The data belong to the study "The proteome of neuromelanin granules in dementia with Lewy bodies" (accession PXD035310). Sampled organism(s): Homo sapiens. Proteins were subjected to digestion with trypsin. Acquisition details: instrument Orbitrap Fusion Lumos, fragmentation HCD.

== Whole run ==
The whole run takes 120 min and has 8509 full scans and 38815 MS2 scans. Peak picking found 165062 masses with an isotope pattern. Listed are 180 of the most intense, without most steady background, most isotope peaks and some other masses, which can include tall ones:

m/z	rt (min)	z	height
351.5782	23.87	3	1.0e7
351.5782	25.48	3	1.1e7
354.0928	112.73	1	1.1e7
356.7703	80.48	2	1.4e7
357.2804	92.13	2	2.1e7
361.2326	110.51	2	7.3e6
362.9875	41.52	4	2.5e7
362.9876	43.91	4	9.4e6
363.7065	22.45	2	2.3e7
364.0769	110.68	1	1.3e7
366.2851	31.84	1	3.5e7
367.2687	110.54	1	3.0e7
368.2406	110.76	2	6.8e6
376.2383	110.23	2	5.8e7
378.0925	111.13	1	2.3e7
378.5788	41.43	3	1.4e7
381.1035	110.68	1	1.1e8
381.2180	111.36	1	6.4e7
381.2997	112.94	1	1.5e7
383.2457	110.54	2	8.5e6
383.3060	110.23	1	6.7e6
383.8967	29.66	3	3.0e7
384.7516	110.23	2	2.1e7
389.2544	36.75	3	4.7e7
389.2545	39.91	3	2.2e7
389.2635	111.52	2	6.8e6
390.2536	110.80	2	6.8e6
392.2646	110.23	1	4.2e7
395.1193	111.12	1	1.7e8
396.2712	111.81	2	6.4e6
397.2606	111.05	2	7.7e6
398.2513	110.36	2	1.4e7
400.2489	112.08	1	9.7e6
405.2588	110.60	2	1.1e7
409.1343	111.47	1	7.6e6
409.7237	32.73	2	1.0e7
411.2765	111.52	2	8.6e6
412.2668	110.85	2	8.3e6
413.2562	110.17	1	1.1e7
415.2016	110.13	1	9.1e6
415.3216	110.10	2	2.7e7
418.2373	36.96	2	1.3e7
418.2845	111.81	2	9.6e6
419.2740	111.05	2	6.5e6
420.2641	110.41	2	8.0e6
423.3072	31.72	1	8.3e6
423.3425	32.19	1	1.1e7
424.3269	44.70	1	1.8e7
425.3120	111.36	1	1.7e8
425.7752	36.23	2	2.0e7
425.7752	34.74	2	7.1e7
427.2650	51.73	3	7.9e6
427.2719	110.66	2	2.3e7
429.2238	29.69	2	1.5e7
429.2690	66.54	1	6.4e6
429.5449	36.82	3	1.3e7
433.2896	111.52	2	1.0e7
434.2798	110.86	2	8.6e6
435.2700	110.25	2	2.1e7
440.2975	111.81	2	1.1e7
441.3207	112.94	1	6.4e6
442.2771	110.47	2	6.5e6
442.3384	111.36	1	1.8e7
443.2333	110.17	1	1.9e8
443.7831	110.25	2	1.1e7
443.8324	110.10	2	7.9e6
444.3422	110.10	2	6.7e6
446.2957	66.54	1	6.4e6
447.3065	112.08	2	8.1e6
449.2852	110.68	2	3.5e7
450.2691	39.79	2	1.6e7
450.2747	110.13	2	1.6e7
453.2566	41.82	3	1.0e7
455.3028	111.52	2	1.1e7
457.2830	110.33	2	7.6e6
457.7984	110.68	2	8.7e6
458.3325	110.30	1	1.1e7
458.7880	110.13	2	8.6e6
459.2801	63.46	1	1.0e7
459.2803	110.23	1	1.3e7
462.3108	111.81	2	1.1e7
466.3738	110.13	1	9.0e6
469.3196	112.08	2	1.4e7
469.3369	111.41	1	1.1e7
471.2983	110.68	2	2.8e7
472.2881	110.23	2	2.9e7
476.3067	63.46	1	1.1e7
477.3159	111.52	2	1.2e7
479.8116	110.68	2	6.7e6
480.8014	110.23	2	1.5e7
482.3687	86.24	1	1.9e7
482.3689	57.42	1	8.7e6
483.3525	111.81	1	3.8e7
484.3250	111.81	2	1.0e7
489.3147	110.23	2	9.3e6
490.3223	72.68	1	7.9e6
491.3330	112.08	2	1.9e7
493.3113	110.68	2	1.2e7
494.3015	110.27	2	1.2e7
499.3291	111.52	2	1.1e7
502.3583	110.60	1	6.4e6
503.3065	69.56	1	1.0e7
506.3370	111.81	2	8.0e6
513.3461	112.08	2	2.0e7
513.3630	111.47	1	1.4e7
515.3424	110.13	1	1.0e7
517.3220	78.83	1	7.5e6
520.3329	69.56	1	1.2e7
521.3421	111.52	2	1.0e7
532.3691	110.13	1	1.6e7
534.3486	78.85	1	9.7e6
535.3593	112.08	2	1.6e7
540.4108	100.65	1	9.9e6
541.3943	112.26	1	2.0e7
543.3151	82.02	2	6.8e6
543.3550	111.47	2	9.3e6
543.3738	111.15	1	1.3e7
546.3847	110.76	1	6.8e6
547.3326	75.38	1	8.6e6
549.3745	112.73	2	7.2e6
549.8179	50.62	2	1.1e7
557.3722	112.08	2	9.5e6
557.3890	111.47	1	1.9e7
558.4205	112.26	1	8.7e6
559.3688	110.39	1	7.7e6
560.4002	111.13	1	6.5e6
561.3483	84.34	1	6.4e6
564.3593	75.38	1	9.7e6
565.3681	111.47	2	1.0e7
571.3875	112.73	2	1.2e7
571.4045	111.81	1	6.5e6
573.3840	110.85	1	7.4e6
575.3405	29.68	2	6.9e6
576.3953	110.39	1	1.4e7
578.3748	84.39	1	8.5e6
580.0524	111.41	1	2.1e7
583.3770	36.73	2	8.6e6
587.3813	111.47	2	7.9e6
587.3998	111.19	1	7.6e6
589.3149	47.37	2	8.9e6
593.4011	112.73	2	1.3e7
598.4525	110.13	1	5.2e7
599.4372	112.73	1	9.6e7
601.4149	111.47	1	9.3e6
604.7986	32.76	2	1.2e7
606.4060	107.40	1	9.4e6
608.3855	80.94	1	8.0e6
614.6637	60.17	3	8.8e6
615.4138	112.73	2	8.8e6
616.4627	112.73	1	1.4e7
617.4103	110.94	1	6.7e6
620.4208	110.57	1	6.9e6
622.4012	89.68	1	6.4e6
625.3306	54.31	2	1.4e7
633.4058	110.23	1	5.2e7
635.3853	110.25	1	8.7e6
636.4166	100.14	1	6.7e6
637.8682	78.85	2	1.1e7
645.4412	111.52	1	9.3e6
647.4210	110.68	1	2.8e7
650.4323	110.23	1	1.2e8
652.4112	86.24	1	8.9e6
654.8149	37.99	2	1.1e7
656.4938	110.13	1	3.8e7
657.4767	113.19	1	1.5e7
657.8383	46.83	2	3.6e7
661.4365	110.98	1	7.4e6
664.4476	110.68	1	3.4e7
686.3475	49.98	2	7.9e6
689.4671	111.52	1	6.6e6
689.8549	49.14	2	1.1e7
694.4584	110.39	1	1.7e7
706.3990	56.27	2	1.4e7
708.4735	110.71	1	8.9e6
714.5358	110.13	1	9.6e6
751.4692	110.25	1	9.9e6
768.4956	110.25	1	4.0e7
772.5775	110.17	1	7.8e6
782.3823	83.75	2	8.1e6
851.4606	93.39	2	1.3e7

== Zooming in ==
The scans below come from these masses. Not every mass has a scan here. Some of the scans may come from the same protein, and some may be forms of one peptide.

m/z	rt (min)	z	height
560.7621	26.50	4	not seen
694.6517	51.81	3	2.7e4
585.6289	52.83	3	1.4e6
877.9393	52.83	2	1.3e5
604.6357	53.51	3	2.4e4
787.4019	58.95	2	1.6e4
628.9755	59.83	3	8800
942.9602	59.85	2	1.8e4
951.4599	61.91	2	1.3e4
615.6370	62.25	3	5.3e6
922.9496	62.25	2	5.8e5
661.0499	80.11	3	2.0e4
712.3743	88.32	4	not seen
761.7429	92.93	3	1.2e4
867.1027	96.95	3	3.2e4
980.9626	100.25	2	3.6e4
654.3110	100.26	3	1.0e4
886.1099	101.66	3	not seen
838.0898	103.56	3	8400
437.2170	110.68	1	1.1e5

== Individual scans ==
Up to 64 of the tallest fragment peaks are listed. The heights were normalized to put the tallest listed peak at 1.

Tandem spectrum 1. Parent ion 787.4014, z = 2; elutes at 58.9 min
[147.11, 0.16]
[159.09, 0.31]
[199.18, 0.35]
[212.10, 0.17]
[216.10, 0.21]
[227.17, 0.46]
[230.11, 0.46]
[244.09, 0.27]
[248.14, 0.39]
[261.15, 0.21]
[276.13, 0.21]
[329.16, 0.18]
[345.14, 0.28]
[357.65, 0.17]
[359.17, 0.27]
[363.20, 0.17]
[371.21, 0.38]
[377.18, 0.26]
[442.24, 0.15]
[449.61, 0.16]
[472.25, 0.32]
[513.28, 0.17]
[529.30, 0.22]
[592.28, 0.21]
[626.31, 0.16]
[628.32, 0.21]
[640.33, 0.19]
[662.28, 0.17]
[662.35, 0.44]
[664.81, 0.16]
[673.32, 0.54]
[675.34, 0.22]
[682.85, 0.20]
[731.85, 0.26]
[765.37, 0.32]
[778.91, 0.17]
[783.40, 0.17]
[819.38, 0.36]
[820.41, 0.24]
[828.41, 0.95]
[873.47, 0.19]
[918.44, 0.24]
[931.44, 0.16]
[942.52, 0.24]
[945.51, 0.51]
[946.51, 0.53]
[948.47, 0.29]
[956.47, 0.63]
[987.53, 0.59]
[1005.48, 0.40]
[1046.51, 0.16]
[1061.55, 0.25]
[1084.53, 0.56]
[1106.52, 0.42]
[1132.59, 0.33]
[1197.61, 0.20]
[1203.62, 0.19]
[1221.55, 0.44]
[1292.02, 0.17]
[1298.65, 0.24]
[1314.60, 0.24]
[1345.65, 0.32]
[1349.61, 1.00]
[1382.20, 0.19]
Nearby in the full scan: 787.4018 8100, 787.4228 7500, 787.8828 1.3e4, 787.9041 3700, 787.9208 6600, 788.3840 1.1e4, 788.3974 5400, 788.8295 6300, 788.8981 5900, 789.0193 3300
Assignment: [+57.0215]-AFTIQGAPSDSGPLR
Est. probability: 65%
Competing matches: something else (confidence 35%)
Fragment annotation: 248.14 = a2, 276.13 = b2, 359.17 = b3-H2O, 377.18 = b3, 472.25 = b4-H2O, 529.30 = y5, 675.34 = b6, 828.41 = y8, 956.47 = y10, 1084.53 = y11, 1197.61 = y12, 1298.65 = y13

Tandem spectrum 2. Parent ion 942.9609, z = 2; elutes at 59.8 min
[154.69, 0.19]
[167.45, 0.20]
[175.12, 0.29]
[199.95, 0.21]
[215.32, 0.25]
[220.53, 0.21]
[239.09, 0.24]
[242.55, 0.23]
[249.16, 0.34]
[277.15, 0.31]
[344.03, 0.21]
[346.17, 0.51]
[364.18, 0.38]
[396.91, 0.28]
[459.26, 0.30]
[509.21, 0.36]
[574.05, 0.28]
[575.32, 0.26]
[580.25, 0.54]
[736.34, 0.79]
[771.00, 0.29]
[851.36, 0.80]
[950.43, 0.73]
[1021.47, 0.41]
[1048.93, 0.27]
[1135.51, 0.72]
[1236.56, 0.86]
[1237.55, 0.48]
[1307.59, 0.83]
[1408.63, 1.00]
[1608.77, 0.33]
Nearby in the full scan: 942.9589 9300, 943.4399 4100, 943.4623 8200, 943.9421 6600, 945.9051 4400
Assignment: IYSITATNAVDGVASSC[+57.0215]R
Est. probability: 99%
Fragment annotation: 175.12 = y1, 249.16 = a2, 277.15 = b2, 346.17 = b3-H2O, 364.18 = b3, 459.26 = b4-H2O, 509.21 = y4, 580.25 = y5, 736.34 = y7, 851.36 = y8, 950.43 = y9, 1021.47 = y10, 1135.51 = y11, 1236.56 = y12, 1307.59 = y13, 1408.63 = y14, 1608.77 = y16

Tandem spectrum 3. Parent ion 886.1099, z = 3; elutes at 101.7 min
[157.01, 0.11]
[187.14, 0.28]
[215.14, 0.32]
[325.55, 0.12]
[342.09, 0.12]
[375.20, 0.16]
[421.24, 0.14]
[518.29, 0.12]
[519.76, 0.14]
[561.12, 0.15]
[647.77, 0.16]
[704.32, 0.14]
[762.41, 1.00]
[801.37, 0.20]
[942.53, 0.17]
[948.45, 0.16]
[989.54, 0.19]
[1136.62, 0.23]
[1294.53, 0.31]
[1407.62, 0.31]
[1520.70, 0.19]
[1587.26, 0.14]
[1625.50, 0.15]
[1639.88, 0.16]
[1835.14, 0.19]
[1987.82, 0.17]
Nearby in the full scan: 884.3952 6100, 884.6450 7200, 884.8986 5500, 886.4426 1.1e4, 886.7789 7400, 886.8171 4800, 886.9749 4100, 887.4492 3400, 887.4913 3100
Assignment: unknown

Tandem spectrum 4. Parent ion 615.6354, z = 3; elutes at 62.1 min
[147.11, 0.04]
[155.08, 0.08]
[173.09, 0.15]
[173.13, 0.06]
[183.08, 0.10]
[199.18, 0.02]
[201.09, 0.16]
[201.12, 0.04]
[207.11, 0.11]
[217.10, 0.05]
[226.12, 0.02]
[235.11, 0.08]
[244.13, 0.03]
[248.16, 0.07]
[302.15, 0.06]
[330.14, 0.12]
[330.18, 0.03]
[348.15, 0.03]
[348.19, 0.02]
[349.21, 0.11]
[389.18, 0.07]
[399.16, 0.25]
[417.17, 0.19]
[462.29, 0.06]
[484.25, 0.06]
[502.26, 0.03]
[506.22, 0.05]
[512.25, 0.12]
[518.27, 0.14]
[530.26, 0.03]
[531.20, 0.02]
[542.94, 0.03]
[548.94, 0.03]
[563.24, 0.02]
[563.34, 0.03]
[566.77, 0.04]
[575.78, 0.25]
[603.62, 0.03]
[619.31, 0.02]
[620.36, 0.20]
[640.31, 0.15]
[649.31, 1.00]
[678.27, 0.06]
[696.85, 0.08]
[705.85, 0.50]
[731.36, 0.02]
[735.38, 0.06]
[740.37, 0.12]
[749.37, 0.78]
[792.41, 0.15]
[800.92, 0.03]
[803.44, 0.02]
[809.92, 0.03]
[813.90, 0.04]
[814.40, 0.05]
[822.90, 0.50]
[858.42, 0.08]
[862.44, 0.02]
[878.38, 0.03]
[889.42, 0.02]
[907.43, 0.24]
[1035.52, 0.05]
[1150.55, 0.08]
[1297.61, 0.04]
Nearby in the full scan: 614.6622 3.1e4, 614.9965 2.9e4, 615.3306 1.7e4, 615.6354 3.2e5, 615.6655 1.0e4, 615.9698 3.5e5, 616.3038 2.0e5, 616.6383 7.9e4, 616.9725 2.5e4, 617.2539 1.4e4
Assignment: EAFSLFDKDGDGTITTK
Est. probability: 99%
Fragment annotation: 147.11 = y1, 173.09 = a2, 173.13 = internal SL-CO, 183.08 = b2-H2O, 201.09 = b2, 201.12 = internal SL, 207.11 = internal FS-CO, 217.10 = internal FS-H2O, 235.11 = internal FS, 244.13 = internal DK, 248.16 = y2, 330.14 = b3-H2O, 330.18 = internal FSL-H2O, 348.15 = b3, 348.19 = internal FSL, 349.21 = y3, 417.17 = b4-H2O, 462.29 = y4, 506.22 = internal FDKD, 518.27 = y10^2, 530.26 = b5-H2O, 548.94 = y15^3, 563.34 = y5, 566.77 = y11-H2O^2, 575.78 = y11^2, 620.36 = y6, 640.31 = y12-H2O^2, 649.31 = y12^2, 696.85 = y13-H2O^2, 705.85 = y13^2, 735.38 = y7, 740.37 = y14-H2O^2, 749.37 = y14^2, 792.41 = y8, 813.90 = y15-H2O^2, 814.40 = y15-H2O^2 M+1, 822.90 = y15^2, 858.42 = y16^2, 889.42 = y9-H2O, 907.43 = y9, 1035.52 = y10, 1150.55 = y11, 1297.61 = y12

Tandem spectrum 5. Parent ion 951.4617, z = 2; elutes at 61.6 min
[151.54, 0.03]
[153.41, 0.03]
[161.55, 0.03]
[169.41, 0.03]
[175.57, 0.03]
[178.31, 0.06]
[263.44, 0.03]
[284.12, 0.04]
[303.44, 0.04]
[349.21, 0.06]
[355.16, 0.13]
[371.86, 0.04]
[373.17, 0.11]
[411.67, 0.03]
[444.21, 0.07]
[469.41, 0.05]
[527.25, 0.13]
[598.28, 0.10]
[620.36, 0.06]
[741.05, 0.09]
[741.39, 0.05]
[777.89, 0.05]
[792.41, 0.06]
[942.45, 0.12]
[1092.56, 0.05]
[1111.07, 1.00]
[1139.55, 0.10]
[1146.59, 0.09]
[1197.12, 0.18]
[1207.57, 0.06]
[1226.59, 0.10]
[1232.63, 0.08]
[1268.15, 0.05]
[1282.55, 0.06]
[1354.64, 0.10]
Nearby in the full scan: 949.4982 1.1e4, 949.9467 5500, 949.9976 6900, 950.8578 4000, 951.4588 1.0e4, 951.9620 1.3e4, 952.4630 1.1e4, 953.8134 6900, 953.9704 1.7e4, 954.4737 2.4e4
Assignment: EAFSLFDK[+57.0215]DGDGTITTK
Est. probability: 15%
Competing matches: EAFSLFDKD[+57.0215]GDGTITTK (confidence 15%); EAFSLFDKDGD[+57.0215]GTITTK (confidence 5%); something else (confidence 65%)
Localization is not certain.
Fragment annotation, taking the likeliest candidate: 349.21 = y3, 620.36 = y6, 777.89 = y14^2, 792.41 = y8, 942.45 = precursor-H2O^2, 1092.56 = y10, 1207.57 = y11, 1282.55 = b11, 1354.64 = y12

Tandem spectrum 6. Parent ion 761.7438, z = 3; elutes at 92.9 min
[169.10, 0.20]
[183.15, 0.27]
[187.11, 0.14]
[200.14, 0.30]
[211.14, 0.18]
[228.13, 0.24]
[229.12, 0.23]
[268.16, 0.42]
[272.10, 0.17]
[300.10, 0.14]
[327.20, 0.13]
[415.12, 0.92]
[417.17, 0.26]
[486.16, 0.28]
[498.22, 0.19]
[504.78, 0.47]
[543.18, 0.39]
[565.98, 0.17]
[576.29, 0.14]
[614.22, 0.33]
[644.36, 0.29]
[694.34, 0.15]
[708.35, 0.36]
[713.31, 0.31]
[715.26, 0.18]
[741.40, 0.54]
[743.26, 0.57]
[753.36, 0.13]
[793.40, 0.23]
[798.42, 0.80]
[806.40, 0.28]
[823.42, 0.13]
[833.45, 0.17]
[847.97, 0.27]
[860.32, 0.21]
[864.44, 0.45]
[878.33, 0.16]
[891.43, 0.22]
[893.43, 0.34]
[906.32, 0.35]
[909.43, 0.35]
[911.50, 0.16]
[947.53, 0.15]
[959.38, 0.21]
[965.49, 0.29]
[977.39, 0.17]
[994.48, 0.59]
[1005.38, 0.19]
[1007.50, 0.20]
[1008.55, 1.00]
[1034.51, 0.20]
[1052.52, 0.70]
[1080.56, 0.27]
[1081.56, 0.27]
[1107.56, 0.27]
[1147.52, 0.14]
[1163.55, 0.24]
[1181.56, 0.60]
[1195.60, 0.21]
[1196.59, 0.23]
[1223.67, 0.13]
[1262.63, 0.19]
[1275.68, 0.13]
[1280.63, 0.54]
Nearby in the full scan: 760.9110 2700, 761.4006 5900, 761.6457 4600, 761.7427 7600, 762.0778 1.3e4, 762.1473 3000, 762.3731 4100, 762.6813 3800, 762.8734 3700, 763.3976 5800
Assignment: [+57.0215]-ASPSPTDPVVPAVPIGPPPAGFR
Est. probability: 35%
Competing matches: something else (confidence 65%)
Fragment annotation: 268.16 = internal VPA, 498.22 = internal PSPTD, 504.78 = y10^2, 713.31 = b7, 741.40 = y7, 798.42 = y8, 909.43 = b9, 911.50 = y9, 1008.55 = y10

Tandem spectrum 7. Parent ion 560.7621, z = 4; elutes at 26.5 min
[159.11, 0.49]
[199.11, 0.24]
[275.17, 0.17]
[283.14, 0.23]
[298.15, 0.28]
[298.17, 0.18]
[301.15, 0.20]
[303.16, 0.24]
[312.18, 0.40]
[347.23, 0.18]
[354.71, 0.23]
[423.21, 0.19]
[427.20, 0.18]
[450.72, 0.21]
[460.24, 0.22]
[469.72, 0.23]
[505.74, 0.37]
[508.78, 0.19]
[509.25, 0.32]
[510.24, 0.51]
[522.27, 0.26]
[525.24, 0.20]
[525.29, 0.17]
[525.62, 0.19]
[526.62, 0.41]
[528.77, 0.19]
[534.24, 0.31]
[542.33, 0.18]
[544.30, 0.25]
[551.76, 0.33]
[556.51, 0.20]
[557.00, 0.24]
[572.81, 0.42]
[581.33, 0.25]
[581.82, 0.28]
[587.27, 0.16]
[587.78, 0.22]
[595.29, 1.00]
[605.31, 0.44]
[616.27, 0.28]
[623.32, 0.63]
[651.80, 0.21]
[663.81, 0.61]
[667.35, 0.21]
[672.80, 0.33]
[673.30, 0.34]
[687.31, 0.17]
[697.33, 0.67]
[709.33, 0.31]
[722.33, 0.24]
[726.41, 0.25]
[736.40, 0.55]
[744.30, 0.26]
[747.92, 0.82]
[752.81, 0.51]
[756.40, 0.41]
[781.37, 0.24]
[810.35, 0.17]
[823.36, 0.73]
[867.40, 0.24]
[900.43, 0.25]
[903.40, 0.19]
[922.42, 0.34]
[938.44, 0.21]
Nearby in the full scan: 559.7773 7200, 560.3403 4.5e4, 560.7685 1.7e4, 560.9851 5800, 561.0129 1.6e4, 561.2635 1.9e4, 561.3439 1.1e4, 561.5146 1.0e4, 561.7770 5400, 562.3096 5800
Assignment: RHEVTIC[+57.0215]NYEASANPADHR
Est. probability: 99%
Fragment annotation: 283.14 = internal ANP, 298.15 = y5^2, 303.16 = b5-H2O^2, 312.18 = y2, 423.21 = b3, 427.20 = y3, 469.72 = y9^2, 505.74 = b8^2, 522.27 = b4, 525.24 = y10-H2O^2, 534.24 = y10^2, 587.27 = b9^2, 587.78 = b9^2 M+1, 595.29 = y5, 605.31 = b5-H2O, 623.32 = b5, 651.80 = b10^2, 672.80 = y12^2, 673.30 = y12^2 M+1, 687.31 = b11^2, 709.33 = y6, 736.40 = b6, 744.30 = y13-NH3^2, 752.81 = y13^2, 867.40 = y8, 938.44 = y9

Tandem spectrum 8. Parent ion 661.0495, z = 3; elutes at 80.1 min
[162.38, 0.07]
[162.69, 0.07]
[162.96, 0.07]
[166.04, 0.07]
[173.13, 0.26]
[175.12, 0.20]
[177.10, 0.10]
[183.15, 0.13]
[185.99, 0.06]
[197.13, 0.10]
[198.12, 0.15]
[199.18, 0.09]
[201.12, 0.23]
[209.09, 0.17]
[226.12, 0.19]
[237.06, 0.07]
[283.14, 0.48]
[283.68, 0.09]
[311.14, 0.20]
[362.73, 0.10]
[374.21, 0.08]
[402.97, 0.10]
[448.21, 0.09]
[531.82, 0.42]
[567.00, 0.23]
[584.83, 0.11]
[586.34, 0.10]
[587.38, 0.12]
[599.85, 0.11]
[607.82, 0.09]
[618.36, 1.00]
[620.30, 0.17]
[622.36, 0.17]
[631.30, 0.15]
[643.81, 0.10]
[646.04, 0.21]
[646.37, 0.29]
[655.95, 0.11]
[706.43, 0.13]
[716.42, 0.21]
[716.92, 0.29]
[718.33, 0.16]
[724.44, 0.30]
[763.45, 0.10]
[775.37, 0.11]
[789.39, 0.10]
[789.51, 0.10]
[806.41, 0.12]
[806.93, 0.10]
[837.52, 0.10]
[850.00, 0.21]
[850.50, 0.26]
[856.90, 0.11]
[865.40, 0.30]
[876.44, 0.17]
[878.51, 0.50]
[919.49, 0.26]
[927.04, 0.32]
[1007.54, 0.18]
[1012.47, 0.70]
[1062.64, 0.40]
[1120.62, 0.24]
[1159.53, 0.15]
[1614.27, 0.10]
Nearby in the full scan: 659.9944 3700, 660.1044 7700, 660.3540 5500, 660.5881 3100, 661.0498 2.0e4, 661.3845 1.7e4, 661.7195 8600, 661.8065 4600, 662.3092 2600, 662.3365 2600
Assignment: [+57.0215]-APGPGLAQGLPQLHSLVLR
Est. probability: 75%
Competing matches: something else (confidence 25%)
Fragment annotation: 175.12 = y1, 198.12 = a2, 226.12 = b2, 283.14 = b3, 362.73 = y6^2, 531.82 = y9^2, 567.00 = y16^3, 587.38 = y5, 618.36 = y18^3, 706.43 = y6-H2O, 716.42 = y13^2, 716.92 = y13^2 M+1, 724.44 = y6, 789.39 = b9-NH3, 806.41 = b9, 837.52 = y7, 850.00 = y16^2, 850.50 = y16^2 M+1, 878.51 = y17^2, 919.49 = b10, 927.04 = y18^2, 1062.64 = y9

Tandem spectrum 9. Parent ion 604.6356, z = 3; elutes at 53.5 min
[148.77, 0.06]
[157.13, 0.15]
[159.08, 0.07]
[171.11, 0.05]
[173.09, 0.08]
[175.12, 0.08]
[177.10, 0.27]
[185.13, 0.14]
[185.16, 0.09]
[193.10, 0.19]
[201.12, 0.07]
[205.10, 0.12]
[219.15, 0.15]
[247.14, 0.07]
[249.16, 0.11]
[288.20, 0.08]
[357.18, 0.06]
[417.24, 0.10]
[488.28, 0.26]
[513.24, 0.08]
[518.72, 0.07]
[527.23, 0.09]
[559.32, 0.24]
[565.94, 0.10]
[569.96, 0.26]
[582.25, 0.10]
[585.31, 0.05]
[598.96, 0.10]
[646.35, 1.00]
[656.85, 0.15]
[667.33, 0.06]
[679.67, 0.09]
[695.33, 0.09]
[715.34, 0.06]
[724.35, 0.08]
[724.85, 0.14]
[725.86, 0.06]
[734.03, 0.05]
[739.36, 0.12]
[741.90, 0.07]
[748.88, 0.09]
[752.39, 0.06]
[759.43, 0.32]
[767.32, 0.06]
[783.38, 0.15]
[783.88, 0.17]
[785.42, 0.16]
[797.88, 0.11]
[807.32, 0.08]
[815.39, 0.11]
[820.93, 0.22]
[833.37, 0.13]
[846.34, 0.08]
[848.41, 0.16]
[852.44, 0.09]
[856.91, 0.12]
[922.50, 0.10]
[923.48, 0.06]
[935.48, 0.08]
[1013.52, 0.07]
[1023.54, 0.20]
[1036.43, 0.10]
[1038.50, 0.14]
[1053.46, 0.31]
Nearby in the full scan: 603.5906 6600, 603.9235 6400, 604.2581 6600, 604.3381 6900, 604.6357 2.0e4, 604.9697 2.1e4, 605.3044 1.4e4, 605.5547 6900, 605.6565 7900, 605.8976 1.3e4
Assignment: VFDK[+57.0215]DGNGYISAAELR
Est. probability: 35%
Competing matches: VFDKD[+57.0215]GNGYISAAELR (confidence 30%); VFD[+57.0215]KDGNGYISAAELR (confidence 5%); something else (confidence 30%)
Localization is not certain.
Fragment annotation, taking the likeliest candidate: 159.08 = internal SA, 175.12 = y1, 201.12 = internal IS, 219.15 = a2, 247.14 = b2, 288.20 = y2, 417.24 = y3, 488.28 = y4, 518.72 = b9-NH3^2, 527.23 = b9^2, 559.32 = y5, 598.96 = precursor-NH3^3, 646.35 = y6, 725.86 = y13^2, 759.43 = y7, 783.38 = y14^2, 783.88 = y14^2 M+1, 833.37 = b7, 856.91 = y15^2, 922.50 = y8, 1036.43 = b9-NH3, 1053.46 = b9

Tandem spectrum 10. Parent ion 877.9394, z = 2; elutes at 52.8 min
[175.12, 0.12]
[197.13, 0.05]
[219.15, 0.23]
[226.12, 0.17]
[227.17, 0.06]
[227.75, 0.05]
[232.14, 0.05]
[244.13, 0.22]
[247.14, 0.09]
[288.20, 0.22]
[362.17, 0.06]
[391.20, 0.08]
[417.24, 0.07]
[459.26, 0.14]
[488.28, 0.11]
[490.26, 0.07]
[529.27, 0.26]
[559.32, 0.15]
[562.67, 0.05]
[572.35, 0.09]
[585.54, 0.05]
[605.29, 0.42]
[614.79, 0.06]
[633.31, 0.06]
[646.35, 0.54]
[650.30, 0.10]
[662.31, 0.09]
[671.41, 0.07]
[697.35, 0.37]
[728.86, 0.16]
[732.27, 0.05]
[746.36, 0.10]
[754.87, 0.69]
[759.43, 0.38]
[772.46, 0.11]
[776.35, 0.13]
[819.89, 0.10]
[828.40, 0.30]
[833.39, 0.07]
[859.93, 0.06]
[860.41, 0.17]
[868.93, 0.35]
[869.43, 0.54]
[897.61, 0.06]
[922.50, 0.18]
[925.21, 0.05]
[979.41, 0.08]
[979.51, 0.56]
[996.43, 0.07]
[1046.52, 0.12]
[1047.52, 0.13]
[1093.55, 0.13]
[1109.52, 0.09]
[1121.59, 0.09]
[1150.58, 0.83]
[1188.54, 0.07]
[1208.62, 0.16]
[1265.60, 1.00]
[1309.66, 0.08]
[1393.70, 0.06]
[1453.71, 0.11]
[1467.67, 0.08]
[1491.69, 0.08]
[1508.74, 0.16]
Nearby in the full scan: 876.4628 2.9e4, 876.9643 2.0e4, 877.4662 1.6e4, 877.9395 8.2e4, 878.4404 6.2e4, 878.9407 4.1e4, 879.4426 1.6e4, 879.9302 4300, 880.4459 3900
Assignment: VFDKDGNGYISAAELR
Est. probability: 99%
Fragment annotation: 175.12 = y1, 219.15 = a2, 244.13 = internal DK, 247.14 = b2, 288.20 = y2, 362.17 = b3, 391.20 = internal FDK, 417.24 = y3, 488.28 = y4, 490.26 = b4, 559.32 = y5, 605.29 = b5, 633.31 = y12^2, 646.35 = y6, 662.31 = b6, 697.35 = y13^2, 746.36 = y14-NH3^2, 754.87 = y14^2, 759.43 = y7, 776.35 = b7, 819.89 = y15-NH3^2, 828.40 = y15^2, 868.93 = precursor-H2O^2, 869.43 = precursor-NH3^2, 922.50 = y8, 979.41 = b9-NH3, 979.51 = y9, 1093.55 = y10, 1109.52 = b10, 1150.58 = y11, 1265.60 = y12, 1393.70 = y13, 1467.67 = b14, 1491.69 = y14-NH3, 1508.74 = y14

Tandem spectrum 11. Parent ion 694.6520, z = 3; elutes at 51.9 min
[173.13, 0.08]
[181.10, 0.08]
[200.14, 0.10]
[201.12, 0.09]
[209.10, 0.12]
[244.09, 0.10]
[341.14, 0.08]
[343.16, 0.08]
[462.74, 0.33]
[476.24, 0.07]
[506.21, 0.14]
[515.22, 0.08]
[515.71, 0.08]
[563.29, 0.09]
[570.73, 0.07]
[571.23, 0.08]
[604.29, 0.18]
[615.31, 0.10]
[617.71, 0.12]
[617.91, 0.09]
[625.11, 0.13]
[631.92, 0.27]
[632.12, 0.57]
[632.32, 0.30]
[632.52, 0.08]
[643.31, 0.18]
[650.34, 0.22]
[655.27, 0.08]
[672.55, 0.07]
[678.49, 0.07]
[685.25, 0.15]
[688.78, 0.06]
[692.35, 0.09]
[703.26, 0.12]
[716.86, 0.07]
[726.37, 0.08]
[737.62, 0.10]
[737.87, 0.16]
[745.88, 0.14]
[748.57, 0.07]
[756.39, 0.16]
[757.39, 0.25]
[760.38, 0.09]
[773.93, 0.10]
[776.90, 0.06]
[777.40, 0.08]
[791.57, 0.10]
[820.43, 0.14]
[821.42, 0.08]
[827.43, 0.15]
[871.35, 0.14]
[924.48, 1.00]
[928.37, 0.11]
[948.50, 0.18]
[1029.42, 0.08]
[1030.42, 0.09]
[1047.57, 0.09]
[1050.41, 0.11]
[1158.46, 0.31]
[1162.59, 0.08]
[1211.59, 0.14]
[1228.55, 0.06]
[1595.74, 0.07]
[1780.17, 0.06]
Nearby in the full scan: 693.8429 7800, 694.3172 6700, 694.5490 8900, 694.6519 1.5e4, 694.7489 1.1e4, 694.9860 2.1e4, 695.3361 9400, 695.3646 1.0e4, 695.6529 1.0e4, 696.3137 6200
Assignment: EC[+57.0215]RPC[+57.0215]PAGTEPALGFEYK
Est. probability: 90%
Fragment annotation: 462.74 = y8^2, 506.21 = b9-H2O^2, 515.22 = b9^2, 570.73 = b10-H2O^2, 571.23 = b10-H2O^2 M+1, 615.31 = internal PALGFE, 643.31 = y5, 655.27 = b12-NH3^2, 685.25 = b5-H2O, 703.26 = b5, 756.39 = y6, 827.43 = y7, 871.35 = b7, 924.48 = y8, 928.37 = b8, 1029.42 = b9, 1030.42 = b9 M+1, 1158.46 = b10, 1211.59 = y11
Probably co-isolated: ENVVQSVTSVAEK/2 at m/z 695.36, with 244.09 = b2, 343.16 = b3, 820.43 = y8, 948.50 = y9, 1047.57 = y10

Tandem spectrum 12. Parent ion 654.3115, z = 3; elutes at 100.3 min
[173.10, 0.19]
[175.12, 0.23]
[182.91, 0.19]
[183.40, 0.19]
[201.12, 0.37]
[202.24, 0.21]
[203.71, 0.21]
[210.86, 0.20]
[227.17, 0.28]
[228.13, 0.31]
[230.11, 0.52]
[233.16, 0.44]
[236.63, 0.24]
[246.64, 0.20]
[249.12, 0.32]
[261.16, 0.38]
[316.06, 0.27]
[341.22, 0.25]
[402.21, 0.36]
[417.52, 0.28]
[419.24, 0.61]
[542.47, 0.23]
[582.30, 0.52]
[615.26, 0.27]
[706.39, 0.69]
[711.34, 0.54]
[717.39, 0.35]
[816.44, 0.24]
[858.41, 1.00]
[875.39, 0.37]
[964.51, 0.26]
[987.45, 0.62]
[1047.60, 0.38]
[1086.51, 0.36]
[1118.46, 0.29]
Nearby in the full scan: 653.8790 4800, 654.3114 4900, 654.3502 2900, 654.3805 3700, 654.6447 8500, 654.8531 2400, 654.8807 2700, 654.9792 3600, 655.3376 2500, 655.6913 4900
Assignment: TESDLSIEVEFEYPFR
Est. probability: 90%
Fragment annotation: 175.12 = y1, 402.21 = y3-NH3, 419.24 = y3, 582.30 = y4, 711.34 = y5, 858.41 = y6, 875.39 = b8, 987.45 = y7, 1086.51 = y8

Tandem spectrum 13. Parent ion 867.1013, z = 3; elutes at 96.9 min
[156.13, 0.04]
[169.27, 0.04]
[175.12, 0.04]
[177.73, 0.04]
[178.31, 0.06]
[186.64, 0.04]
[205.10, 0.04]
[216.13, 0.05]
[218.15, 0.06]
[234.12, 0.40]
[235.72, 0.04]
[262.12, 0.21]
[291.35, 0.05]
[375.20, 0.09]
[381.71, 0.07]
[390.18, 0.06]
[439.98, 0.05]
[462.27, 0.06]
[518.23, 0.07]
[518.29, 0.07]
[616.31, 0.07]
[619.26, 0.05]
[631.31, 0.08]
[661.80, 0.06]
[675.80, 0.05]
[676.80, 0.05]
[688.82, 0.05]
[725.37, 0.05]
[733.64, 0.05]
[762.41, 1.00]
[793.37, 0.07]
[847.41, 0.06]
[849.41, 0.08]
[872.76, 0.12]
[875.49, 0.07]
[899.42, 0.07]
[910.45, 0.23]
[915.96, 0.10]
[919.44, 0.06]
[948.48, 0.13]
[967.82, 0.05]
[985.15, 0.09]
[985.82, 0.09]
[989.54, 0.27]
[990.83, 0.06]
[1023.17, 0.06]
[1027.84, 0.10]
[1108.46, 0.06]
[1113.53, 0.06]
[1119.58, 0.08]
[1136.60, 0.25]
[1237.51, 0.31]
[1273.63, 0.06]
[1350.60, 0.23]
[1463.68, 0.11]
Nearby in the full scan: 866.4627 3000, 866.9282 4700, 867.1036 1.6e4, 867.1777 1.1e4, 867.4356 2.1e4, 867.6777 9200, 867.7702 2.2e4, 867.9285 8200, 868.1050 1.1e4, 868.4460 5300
Assignment: SKFVESDADEELLFNIPFTGNVK
Est. probability: 99%
Fragment annotation: 216.13 = b2, 234.12 = internal FN-CO, 262.12 = internal FN, 375.20 = internal LFN, 381.71 = y7^2, 462.27 = b4, 518.29 = y5, 616.31 = internal PFTGNV, 619.26 = b11^2, 675.80 = b12^2, 762.41 = y7, 793.37 = b7, 875.49 = y8, 919.44 = b16^2, 989.54 = y9, 1108.46 = b10, 1119.58 = y10-NH3, 1136.60 = y10, 1237.51 = b11, 1350.60 = b12, 1463.68 = b13

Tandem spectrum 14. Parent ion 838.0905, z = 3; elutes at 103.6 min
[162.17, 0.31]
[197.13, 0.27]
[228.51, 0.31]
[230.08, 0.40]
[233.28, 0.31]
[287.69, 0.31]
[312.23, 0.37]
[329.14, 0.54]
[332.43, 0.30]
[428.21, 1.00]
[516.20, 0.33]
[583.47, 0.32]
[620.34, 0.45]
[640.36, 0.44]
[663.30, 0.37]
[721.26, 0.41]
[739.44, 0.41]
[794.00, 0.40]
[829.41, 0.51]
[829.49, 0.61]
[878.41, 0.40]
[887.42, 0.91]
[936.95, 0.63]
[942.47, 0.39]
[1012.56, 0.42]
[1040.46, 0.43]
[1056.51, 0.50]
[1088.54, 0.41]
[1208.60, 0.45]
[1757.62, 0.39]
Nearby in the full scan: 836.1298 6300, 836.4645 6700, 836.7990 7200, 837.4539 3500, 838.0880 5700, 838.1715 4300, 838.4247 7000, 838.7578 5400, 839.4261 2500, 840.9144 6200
Assignment: [+57.0215]-GDVVLVVPSDSEADQDAGWLVGVK
Est. probability: 35%
Competing matches: something else (confidence 65%)
Fragment annotation: 197.13 = internal VP, 230.08 = b2, 312.23 = internal VVL, 329.14 = b3, 428.21 = b4, 516.20 = internal PSDSE, 640.36 = b6, 739.44 = b7, 829.49 = y8, 878.41 = y17-H2O^2, 887.42 = y17^2, 936.95 = y18^2

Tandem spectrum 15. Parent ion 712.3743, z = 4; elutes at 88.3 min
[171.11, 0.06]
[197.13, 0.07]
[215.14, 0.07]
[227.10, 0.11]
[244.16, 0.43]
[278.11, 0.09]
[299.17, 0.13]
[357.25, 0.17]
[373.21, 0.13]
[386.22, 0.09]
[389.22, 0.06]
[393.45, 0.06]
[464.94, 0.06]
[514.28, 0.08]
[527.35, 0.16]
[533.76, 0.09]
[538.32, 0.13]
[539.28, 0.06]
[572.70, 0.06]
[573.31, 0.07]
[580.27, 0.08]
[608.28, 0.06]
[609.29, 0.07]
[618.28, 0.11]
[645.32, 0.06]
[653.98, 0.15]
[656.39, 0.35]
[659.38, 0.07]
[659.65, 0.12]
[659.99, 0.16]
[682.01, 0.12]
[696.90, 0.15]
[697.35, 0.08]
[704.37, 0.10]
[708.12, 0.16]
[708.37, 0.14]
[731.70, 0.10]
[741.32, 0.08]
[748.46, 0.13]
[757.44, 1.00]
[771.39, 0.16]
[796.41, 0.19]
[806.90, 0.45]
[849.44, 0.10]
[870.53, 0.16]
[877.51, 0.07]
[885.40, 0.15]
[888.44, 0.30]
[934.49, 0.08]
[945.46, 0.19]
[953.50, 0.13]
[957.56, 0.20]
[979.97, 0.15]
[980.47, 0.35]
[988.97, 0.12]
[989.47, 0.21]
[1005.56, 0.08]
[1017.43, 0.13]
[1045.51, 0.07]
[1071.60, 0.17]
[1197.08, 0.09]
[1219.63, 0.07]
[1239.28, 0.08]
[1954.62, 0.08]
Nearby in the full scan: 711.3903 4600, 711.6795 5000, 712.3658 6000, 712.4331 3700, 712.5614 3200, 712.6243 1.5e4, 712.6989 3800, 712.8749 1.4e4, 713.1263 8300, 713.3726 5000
Assignment: [+57.0215]-IQFHNVKPEYLDAYNSLTEAVLPK
Est. probability: 85%
Competing matches: something else (confidence 15%)
Fragment annotation: 171.11 = b1, 197.13 = internal LT-H2O, 215.14 = internal LT, 227.10 = internal PE, 244.16 = y2, 278.11 = internal YN, 299.17 = b2, 357.25 = y3, 527.35 = y5, 618.28 = internal PEYLD, 656.39 = y6, 659.65 = b16^3, 659.99 = b16^3 M+1, 708.12 = precursor-NH3^4, 708.37 = precursor-NH3^4 M+1, 757.44 = y7, 771.39 = b12^2, 796.41 = b6, 806.90 = b13^2, 870.53 = y8, 888.44 = b14^2, 945.46 = b15^2, 957.56 = y9, 979.97 = b16-H2O^2, 980.47 = b16-NH3^2, 988.97 = b16^2, 989.47 = b16^2 M+1, 1045.51 = b17^2, 1071.60 = y10

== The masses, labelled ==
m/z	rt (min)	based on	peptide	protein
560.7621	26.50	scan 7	RHEVTIC[+57.0215]NYEASANPADHR	PITHD1
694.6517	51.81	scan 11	EC[+57.0215]RPC[+57.0215]PAGTEPALGFEYK	ELAPOR2
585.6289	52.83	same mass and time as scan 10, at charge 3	VFDKDGNGYISAAELR	CALM1
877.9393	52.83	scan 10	VFDKDGNGYISAAELR	CALM1
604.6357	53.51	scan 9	VFDK[+57.0215]DGNGYISAAELR (only a guess)	CALM1, if the peptide is right
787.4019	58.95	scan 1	[+57.0215]-AFTIQGAPSDSGPLR (uncertain)	AMPH, if the peptide is right
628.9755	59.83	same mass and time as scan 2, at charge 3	IYSITATNAVDGVASSC[+57.0215]R	ELAPOR2
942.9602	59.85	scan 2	IYSITATNAVDGVASSC[+57.0215]R	ELAPOR2
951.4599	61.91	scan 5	EAFSLFDK[+57.0215]DGDGTITTK (only a guess)	CALM1, if the peptide is right
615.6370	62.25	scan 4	EAFSLFDKDGDGTITTK	CALM1
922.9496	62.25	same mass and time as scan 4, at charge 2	EAFSLFDKDGDGTITTK	CALM1
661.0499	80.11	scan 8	[+57.0215]-APGPGLAQGLPQLHSLVLR (uncertain)	LRRC47, if the peptide is right
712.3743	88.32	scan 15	[+57.0215]-IQFHNVKPEYLDAYNSLTEAVLPK	NIPSNAP1
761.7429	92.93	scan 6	[+57.0215]-ASPSPTDPVVPAVPIGPPPAGFR (only a guess)	PC, if the peptide is right
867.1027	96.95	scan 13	SKFVESDADEELLFNIPFTGNVK	PITHD1
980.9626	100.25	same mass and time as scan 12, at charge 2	TESDLSIEVEFEYPFR	SYP
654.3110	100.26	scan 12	TESDLSIEVEFEYPFR	SYP
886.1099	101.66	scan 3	unknown	-
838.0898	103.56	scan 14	[+57.0215]-GDVVLVVPSDSEADQDAGWLVGVK (only a guess)	AMPH, if the peptide is right
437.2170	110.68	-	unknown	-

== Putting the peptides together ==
- Scans 2 and 11: 2 peptides of Endosome/lysosome-associated apoptosis and autophagy regulator family member 2 (ELAPOR2, A8MWY0). These scans cover residues 424-441 and 588-605 of its 1029 residues.
- Scans 4 and 10: 2 peptides of Calmodulin-1 (CALM1, P0DP23). These scans cover residues 15-31 and 92-107 of its 149 residues. Scans 5 and 9 may belong here too.
- Scans 7 and 13: 2 peptides of PITH domain-containing protein 1 (PITHD1, Q9GZP4). These scans cover residues 65-87 and 181-199 of its 211 residues.